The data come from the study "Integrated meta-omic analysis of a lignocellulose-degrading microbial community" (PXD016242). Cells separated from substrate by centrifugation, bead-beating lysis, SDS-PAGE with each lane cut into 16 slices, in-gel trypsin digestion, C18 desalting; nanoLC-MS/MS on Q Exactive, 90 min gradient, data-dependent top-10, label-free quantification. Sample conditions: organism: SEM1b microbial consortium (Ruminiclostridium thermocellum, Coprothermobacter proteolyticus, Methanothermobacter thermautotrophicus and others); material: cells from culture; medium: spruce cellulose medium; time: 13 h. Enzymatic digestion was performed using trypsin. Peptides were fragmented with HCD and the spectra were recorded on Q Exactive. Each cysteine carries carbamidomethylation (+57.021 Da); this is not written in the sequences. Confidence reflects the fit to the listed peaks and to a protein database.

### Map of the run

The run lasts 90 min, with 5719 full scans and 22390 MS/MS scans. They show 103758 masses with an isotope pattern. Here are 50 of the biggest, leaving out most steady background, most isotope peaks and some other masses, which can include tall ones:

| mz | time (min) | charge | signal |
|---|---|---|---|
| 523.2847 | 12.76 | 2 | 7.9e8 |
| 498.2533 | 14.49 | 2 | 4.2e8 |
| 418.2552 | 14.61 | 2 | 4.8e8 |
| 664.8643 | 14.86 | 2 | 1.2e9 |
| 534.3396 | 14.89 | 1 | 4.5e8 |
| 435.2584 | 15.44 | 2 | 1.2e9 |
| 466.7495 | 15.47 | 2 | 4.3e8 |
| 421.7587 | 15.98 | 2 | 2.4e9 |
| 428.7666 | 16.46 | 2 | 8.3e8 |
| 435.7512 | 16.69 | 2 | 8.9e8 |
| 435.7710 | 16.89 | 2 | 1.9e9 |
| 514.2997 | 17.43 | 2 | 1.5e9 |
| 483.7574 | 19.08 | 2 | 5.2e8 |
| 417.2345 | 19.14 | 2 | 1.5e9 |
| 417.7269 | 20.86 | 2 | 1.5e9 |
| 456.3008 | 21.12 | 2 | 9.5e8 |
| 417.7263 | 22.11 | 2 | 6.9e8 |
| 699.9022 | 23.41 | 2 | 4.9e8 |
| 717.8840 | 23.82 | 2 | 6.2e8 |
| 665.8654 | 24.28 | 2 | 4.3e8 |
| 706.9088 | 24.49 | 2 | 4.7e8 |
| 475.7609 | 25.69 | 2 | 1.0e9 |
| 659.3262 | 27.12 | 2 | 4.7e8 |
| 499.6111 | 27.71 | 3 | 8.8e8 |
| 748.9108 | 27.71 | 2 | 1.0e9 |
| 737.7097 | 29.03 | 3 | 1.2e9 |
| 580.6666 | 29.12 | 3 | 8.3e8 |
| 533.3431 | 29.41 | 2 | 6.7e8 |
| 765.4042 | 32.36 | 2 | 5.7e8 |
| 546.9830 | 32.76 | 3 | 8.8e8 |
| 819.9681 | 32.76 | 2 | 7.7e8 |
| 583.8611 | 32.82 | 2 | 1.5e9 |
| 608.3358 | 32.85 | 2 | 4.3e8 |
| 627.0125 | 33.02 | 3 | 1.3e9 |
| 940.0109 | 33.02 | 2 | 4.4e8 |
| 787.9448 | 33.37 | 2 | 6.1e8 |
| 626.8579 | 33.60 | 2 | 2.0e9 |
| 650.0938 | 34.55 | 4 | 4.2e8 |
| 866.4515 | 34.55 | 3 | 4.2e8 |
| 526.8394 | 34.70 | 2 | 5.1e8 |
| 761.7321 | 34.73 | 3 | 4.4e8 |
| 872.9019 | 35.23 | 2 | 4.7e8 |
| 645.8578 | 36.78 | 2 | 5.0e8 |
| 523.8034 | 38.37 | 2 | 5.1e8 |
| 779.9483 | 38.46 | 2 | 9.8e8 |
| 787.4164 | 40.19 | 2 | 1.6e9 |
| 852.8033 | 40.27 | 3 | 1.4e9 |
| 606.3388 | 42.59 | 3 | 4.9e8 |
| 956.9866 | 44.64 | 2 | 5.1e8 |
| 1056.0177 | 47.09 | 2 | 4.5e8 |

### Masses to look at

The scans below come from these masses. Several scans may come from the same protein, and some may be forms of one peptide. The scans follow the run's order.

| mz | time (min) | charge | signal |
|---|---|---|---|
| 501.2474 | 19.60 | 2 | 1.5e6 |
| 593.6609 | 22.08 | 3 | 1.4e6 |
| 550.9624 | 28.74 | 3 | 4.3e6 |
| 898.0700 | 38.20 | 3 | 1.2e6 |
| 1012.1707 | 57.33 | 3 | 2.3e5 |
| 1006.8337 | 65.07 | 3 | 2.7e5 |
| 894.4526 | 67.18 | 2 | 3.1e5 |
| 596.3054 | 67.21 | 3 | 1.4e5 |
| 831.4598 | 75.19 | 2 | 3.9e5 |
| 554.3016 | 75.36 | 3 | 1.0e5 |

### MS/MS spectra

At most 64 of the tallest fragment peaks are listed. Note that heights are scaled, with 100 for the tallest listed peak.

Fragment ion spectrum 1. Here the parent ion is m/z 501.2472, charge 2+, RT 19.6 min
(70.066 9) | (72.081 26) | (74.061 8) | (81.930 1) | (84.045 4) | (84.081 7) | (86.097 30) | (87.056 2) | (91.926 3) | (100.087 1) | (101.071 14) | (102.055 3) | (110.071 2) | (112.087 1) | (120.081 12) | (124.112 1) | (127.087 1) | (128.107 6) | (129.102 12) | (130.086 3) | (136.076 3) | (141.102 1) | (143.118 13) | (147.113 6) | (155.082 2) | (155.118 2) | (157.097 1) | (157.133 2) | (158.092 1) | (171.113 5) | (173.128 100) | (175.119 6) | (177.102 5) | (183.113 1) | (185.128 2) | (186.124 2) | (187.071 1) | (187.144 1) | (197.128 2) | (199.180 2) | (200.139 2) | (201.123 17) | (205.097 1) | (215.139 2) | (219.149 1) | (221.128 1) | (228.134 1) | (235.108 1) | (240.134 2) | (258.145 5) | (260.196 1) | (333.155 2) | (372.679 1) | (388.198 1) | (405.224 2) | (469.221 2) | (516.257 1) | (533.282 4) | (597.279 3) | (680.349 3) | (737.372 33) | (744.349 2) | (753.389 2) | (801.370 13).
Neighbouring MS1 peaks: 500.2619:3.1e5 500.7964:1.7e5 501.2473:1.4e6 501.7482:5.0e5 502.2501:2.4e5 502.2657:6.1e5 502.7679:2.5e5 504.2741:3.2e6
Interpreted peaks:
175.119 y1 +R
469.221 y3 +FM[Oxidation]
597.279 y4 +Q
744.349 y5 +F
372.679 y5^2
801.370 y6 +G
201.123 b2 +TV
258.145 b3 +G
158.092 y1-NH3
405.224 y3-CH4SO
533.282 y4-CH4SO
680.349 y5-CH4SO
737.372 y6-CH4SO
183.113 b2-H2O
240.134 b3-H2O
74.061 a1
173.128 a2
129.102 internal VG-CO
157.097 internal VG
177.102 internal GF-CO
205.097 internal GF
333.155 internal GFQ
72.081 Imm-V
84.045 Imm-Q-NH3
101.071 Imm-Q
112.087 Imm-R-NH3
120.081 Imm-F
Leading candidate: TVGFQFM[Oxidation]R - 0.99
Source protein: MazG family protein (COPRO5265_0540, B5Y801, Coprothermobacter proteolyticus)

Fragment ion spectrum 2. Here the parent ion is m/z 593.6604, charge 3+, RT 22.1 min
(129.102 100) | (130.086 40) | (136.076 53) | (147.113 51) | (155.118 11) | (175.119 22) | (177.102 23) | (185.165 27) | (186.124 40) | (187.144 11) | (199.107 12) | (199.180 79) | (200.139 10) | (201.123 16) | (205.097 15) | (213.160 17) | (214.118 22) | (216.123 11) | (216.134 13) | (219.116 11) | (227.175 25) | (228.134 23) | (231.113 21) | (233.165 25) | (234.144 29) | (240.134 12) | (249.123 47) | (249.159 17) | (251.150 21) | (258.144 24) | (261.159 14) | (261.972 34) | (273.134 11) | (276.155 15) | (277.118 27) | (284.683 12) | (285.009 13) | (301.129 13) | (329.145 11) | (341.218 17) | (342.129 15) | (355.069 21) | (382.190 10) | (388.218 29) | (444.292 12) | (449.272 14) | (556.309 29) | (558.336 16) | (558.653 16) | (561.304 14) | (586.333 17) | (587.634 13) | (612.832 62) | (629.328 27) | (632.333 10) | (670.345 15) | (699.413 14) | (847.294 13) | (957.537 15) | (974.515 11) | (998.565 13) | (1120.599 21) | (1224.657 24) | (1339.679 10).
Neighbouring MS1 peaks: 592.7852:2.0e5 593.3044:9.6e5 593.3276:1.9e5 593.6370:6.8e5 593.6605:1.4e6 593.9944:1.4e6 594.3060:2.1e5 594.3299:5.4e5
Interpreted peaks:
147.113 y1 +K
449.272 y4 +SSK
586.333 y5 +H
699.413 y6 +L
998.565 y9 +DAL
1224.657 y11 +PE
612.832 y11^2
1339.679 y12 +D
670.345 y12^2
227.175 b2 +LL
341.218 b3 +N
129.102 y1-H2O
130.086 y1-NH3
216.134 y4-H2O^2
199.180 a2
329.145 internal NVD
342.129 internal DPE
Leading candidate: LLNVDPEDALLHSSKK - 0.99
Source protein: MazG family protein (COPRO5265_0540, B5Y801, Coprothermobacter proteolyticus)

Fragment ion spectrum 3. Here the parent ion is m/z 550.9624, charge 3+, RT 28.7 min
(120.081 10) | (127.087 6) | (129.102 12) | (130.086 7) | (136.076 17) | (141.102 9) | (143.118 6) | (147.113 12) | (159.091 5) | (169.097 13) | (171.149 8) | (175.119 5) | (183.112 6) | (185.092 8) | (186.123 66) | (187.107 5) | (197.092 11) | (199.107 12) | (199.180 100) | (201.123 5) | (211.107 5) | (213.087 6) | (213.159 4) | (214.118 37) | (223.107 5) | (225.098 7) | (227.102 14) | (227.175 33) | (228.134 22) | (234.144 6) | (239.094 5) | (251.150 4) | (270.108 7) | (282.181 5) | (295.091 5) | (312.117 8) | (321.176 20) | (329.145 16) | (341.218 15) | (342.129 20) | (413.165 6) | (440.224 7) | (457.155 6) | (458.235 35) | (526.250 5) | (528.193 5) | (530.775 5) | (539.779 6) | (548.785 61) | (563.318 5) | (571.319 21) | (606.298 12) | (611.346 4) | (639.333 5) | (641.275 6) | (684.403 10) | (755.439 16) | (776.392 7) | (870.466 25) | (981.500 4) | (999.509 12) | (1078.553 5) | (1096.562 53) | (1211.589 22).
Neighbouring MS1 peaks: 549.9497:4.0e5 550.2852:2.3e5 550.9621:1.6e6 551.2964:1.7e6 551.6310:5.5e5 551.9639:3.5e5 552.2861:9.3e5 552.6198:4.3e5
Relative to scan 2, the neutral mass is about 128.09 Da lighter. Recurring here: that scan's b2, b3 and y1. Moved by the same mass: that scan's y4 to 321.176 (y3 here), y5 to 458.235 (y4 here), y6 to 571.319 (y5 here), y9 to 870.466 (y8 here), y11 to 1096.562 (y10 here).
Interpreted peaks:
147.113 y1 +K
234.144 y2 +S
321.176 y3 +S
458.235 y4 +H
571.319 y5 +L
684.403 y6 +L
755.439 y7 +A
870.466 y8 +D
999.509 y9 +E
1096.562 y10 +P
548.785 y10^2
1211.589 y11 +D
606.298 y11^2
227.175 b2 +LL
341.218 b3 +N
129.102 y1-H2O
130.086 y1-NH3
440.224 y4-H2O
981.500 y9-H2O
1078.553 y10-H2O
539.779 y10-H2O^2
199.180 a2
185.092 internal DP-CO
186.123 internal NV-CO
199.107 internal PE-CO
213.087 internal DP
214.118 internal NV
225.098 internal HS
227.102 internal PE
228.134 internal LN
251.150 internal LH
329.145 internal NVD
342.129 internal DPE
413.165 internal PEDA
457.155 internal DPED
526.250 internal PEDAL
639.333 internal PEDALL
Leading candidate: LLNVDPEDALLHSSK - 0.99
Source protein: MazG family protein (COPRO5265_0540, B5Y801, Coprothermobacter proteolyticus)

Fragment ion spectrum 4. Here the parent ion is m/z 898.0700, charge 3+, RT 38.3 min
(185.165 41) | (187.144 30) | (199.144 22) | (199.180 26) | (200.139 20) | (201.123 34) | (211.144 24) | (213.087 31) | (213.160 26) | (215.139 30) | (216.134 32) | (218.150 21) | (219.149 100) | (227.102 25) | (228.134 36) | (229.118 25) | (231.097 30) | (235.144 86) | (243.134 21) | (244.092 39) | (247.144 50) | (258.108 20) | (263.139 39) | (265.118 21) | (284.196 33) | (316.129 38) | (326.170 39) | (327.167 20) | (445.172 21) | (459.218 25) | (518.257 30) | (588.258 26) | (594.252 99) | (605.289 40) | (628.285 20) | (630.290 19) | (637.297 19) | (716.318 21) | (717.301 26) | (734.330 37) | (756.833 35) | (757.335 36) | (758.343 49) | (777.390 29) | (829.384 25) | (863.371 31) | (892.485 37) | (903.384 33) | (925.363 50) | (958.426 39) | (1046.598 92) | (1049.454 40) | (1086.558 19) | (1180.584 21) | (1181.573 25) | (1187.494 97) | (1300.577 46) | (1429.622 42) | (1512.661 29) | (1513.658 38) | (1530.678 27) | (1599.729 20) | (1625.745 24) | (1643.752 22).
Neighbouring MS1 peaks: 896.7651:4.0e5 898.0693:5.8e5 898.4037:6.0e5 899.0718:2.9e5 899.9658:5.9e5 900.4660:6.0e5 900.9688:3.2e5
Interpreted peaks:
518.257 y5
605.289 y6 +S
734.330 y7 +E
863.371 y8 +E
1049.454 y9 +W
263.139 b2 +YV
630.290 b5 +TEH
758.343 b6 +Q
829.384 b7 +A
958.426 b8 +E
1187.494 b10 +ND
594.252 b10^2
1300.577 b11 +L
1429.622 b12 +E
1530.678 b13 +T
1643.752 b14 +L
258.108 y3-H2O
588.258 y6-NH3
716.318 y7-H2O
717.301 y7-NH3
1512.661 b13-H2O
756.833 b13-H2O^2
1625.745 b14-H2O
235.144 a2
187.144 internal TL-CO
201.123 internal VT
213.087 internal TE-H2O
215.139 internal TL
216.134 internal SK
229.118 internal DL
231.097 internal TE
243.134 internal LE
244.092 internal EN
316.129 internal WE
445.172 internal WEE
459.218 internal ESKN
757.335 b13-H2O^2 13C
1513.658 b13-H2O 13C
Leading candidate: YVTEHQAENDLETLWEESKNEAG - 0.99
Source protein: MazG family protein (COPRO5265_0540, B5Y801, Coprothermobacter proteolyticus)

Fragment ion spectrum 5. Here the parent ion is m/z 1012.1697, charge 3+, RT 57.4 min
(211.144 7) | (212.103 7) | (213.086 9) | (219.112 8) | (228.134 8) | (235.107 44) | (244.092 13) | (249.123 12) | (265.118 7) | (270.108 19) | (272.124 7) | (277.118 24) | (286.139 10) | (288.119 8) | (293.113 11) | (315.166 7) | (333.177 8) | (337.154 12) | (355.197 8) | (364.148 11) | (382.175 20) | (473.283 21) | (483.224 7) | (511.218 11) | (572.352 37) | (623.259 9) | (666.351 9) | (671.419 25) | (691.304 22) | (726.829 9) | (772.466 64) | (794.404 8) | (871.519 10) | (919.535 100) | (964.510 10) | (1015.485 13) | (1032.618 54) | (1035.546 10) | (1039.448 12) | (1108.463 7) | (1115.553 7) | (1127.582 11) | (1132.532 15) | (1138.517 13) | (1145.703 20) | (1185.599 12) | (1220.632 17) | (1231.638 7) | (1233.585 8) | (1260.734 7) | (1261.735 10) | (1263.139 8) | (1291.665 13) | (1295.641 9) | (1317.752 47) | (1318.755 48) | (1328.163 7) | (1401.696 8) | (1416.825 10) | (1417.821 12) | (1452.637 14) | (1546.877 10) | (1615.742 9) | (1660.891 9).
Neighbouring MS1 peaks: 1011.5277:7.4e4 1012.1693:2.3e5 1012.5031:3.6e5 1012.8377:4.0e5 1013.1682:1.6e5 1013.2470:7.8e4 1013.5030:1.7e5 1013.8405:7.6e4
Interpreted peaks:
473.283 y4
572.352 y5 +V
671.419 y6 +V
772.466 y7 +T
919.535 y8 +F
1032.618 y9 +L
1145.703 y10 +L
1260.734 y11 +D
1317.752 y12 +G
1416.825 y13 +V
1660.891 y15 +DE
272.124 internal VGD
286.139 internal EVG
364.148 internal FES
1261.735 y11 13C
1318.755 y12 13C
1417.821 y13 13C
Leading candidate: CAFESGQTQSM[Oxidation]KDEVGDLLFTVVNLAR at M+3 - 0.75 / CAFESGQ[Deamidated]TQSM[Oxidation]KDEVGDLLFTVVNLAR at M+2 - 0.05 / CAFESGQTQ[Deamidated]SM[Oxidation]KDEVGDLLFTVVNLAR at M+2 - 0.05
Deamidation and a 13C precursor both add about 1 Da.
Source protein: MazG family protein (COPRO5265_0540, B5Y801, Coprothermobacter proteolyticus)

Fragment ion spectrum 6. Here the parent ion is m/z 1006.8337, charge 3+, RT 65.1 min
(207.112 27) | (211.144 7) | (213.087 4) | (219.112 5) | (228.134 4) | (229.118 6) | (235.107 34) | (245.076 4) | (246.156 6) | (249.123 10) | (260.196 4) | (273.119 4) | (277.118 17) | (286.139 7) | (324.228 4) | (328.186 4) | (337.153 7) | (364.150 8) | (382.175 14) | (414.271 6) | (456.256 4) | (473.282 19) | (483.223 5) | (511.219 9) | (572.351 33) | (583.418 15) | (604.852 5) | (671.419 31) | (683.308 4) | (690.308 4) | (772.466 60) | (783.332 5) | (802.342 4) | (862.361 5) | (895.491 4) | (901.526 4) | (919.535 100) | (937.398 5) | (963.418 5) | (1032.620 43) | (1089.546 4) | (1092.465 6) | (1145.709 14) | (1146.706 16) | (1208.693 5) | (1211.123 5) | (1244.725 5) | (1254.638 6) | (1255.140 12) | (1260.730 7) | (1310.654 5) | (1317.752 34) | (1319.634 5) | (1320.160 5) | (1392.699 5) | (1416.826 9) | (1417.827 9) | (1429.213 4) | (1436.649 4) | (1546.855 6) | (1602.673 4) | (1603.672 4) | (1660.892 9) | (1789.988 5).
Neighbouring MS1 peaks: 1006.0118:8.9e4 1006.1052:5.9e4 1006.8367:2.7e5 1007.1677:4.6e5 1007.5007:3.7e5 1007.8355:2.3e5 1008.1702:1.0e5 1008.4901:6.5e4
Interpreted peaks:
246.156 y2 +AR
473.282 y4 +NL
572.351 y5 +V
671.419 y6 +V
772.466 y7 +T
919.535 y8 +F
1032.620 y9 +L
1145.709 y10 +L
1260.730 y11 +D
1317.752 y12 +G
1416.826 y13 +V
1660.892 y15 +DE
1211.123 y22^2
1254.638 y23^2 +S
1392.699 y25^2 +FE
456.256 y4-NH3
901.526 y8-H2O
1310.654 y24-NH3^2
219.112 internal AF
228.134 internal NL
229.118 internal EV
245.076 internal DE
249.123 internal FT
273.119 internal SGQ
277.118 internal FE
286.139 internal EVG
364.150 internal FES
1146.706 y10 13C
1255.140 y23^2 13C
1417.827 y13 13C
Leading candidate: CAFESGQTQSMKDEVGDLLFTVVNLAR at M+3 - 0.99
Source protein: MazG family protein (COPRO5265_0540, B5Y801, Coprothermobacter proteolyticus)

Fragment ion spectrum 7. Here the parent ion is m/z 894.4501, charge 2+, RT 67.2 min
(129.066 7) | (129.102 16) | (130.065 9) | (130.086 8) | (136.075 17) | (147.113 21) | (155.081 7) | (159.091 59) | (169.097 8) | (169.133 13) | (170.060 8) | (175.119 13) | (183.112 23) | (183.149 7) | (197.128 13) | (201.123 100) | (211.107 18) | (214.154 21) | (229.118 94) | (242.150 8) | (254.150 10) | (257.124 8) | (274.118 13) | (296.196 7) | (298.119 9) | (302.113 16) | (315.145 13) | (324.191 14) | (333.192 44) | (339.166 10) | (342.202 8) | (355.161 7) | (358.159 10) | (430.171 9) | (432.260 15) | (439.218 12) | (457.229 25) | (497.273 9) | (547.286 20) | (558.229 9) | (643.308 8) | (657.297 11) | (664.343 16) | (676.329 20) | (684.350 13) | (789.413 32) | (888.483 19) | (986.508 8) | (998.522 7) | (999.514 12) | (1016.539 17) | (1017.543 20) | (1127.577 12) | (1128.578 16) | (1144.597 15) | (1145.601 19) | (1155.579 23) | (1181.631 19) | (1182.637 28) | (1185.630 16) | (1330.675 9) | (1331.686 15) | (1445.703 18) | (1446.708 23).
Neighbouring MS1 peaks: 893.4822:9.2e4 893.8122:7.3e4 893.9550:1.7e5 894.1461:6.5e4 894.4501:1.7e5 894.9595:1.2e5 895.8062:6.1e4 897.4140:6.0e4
Interpreted peaks:
147.113 y1 +K
333.192 y2 +W
432.260 y3 +V
547.286 y4 +D
676.329 y5 +E
789.413 y6 +L
888.483 y7 +V
1016.539 y8 +Q
1144.597 y9 +Q
1330.675 y10 +W
1445.703 y11 +D
229.118 b2 +EV
342.202 b3 +I
457.229 b4 +D
643.308 b5 +W
129.102 y1-H2O
130.086 y1-NH3
998.522 y8-H2O
999.514 y8-NH3
1127.577 y9-NH3
211.107 b2-H2O
324.191 b3-H2O
439.218 b4-H2O
201.123 a2
257.124 internal QQ
274.118 internal DW-CO
302.113 internal DW
315.145 internal WQ
358.159 internal LED
430.171 internal DWQ
558.229 internal DWQQ
159.091 Imm-W
1017.543 y8 13C
1128.578 y9-NH3 13C
1145.601 y9 13C
1331.686 y10 13C
1446.708 y11 13C
Leading candidate: EVIDWQQVLEDVWK at M+1 - 0.90
Source protein: MazG family protein (COPRO5265_0540, B5Y801, Coprothermobacter proteolyticus)

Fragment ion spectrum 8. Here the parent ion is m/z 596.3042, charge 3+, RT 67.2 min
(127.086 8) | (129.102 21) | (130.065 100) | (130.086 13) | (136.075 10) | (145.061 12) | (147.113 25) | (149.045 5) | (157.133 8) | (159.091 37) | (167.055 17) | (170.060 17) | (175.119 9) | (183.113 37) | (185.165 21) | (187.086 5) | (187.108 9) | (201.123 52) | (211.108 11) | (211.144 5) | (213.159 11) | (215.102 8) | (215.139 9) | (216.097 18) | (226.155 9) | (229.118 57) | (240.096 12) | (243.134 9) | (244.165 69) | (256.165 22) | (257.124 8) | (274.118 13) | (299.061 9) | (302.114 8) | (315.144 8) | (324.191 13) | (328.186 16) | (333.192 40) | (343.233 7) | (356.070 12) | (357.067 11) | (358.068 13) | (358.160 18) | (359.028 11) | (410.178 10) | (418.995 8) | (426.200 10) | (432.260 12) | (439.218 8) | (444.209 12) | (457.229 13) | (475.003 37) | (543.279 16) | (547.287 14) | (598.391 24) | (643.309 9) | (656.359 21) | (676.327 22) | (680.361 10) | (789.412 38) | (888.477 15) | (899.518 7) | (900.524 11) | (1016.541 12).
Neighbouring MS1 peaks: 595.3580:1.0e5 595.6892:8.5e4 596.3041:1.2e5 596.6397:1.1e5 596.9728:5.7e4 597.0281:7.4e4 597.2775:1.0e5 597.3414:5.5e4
Interpreted peaks:
147.113 y1 +K
333.192 y2 +W
432.260 y3 +V
547.287 y4 +D
676.327 y5 +E
789.412 y6 +L
888.477 y7 +V
1016.541 y8 +Q
229.118 b2 +EV
457.229 b4 +ID
643.309 b5 +W
129.102 y1-H2O
130.086 y1-NH3
211.108 b2-H2O
324.191 b3-H2O
439.218 b4-H2O
201.123 a2
328.186 internal VID
358.160 internal LED
159.091 Imm-W
Leading candidate: EVIDWQQVLEDVWK - 0.99
Source protein: MazG family protein (COPRO5265_0540, B5Y801, Coprothermobacter proteolyticus)

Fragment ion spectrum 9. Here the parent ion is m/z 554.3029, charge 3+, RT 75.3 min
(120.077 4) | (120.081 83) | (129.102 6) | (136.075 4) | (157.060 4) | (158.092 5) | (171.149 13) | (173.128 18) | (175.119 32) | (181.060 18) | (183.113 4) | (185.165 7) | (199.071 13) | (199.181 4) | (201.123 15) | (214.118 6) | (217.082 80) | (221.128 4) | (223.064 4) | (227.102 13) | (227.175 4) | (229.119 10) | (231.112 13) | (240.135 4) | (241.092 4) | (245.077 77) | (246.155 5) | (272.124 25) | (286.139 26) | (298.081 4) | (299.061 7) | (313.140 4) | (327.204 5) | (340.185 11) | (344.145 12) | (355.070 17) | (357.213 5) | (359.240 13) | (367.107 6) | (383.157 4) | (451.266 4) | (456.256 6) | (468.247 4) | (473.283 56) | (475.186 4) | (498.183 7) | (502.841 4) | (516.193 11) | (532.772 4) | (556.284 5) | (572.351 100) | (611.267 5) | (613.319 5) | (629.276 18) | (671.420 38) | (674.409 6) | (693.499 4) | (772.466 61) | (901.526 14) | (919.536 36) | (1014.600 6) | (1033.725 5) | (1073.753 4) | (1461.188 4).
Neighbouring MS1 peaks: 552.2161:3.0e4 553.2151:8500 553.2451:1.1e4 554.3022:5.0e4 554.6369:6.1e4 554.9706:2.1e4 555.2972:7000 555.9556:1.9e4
Interpreted peaks:
175.119 y1 +R
246.155 y2 +A
359.240 y3 +L
473.283 y4 +N
572.351 y5 +V
671.420 y6 +V
772.466 y7 +T
919.536 y8 +F
245.077 b2 +DE
344.145 b3 +V
516.193 b5 +GD
629.276 b6 +L
158.092 y1-NH3
456.256 y4-NH3
901.526 y8-H2O
451.266 y8-H2O^2
1014.600 y9-H2O
383.157 b4-H2O
498.183 b5-H2O
611.267 b6-H2O
217.082 a2
173.128 internal TV-CO
183.113 internal TV-H2O
199.181 internal LL-CO
201.123 internal TV
214.118 internal VN
227.175 internal LL
229.119 internal EV
272.124 internal VGD
286.139 internal EVG
327.204 internal VNL
120.081 Imm-F
Leading candidate: DEVGDLLFTVVNLAR - 0.99
Source protein: MazG family protein (COPRO5265_0540, B5Y801, Coprothermobacter proteolyticus)

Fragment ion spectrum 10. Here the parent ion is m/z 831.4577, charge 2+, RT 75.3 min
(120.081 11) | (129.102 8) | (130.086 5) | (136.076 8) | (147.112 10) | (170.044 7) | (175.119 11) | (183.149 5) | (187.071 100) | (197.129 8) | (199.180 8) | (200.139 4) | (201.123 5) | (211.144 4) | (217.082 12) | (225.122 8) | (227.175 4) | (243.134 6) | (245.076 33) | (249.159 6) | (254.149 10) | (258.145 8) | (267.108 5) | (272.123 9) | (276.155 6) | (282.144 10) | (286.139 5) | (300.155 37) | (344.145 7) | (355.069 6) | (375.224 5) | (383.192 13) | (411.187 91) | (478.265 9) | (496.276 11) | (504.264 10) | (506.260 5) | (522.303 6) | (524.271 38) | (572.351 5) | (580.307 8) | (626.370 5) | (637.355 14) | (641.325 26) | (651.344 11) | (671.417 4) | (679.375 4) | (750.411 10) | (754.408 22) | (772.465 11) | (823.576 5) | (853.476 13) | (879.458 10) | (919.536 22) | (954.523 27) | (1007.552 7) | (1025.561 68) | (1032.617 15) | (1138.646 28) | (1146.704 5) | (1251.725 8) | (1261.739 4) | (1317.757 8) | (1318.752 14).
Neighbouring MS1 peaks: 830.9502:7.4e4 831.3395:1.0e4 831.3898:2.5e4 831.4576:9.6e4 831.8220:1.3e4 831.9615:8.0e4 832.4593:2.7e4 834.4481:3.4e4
Interpreted peaks:
175.119 y1 +R
572.351 y5
671.417 y6 +V
772.465 y7 +T
919.536 y8 +F
1032.617 y9 +L
1317.757 y12 +GDL
245.076 b2 +DE
344.145 b3 +V
217.082 a2
120.081 Imm-F
1318.752 y12 13C
Leading candidate: DEVGDLLFTVVNLAR at M+1 - 0.90
Source protein: MazG family protein (COPRO5265_0540, B5Y801, Coprothermobacter proteolyticus)

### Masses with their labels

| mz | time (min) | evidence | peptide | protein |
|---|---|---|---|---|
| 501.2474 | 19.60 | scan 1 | TVGFQFM[Oxidation]R | MazG family protein (B5Y801) |
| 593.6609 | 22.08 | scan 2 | LLNVDPEDALLHSSKK | MazG family protein (B5Y801) |
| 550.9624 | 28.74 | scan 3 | LLNVDPEDALLHSSK | MazG family protein (B5Y801) |
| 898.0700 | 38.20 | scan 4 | YVTEHQAENDLETLWEESKNEAG | MazG family protein (B5Y801) |
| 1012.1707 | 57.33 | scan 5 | CAFESGQTQSM[Oxidation]KDEVGDLLFTVVNLAR at M+3 (uncertain) | MazG family protein (B5Y801) |
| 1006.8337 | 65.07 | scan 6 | CAFESGQTQSMKDEVGDLLFTVVNLAR at M+3 | MazG family protein (B5Y801) |
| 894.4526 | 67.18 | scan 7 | EVIDWQQVLEDVWK at M+1 | MazG family protein (B5Y801) |
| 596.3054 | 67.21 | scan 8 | EVIDWQQVLEDVWK | MazG family protein (B5Y801) |
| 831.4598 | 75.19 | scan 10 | DEVGDLLFTVVNLAR at M+1 | MazG family protein (B5Y801) |
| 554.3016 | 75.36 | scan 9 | DEVGDLLFTVVNLAR | MazG family protein (B5Y801) |

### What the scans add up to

- Scans 1, 2, 3, 4, 5, 6, 7, 8, 9 and 10: 7 peptides of MazG family protein (COPRO5265_0540, B5Y801, Coprothermobacter proteolyticus). These scans cover residues 36-49, 114-121, 281-323 and 330-352 of its 352 residues.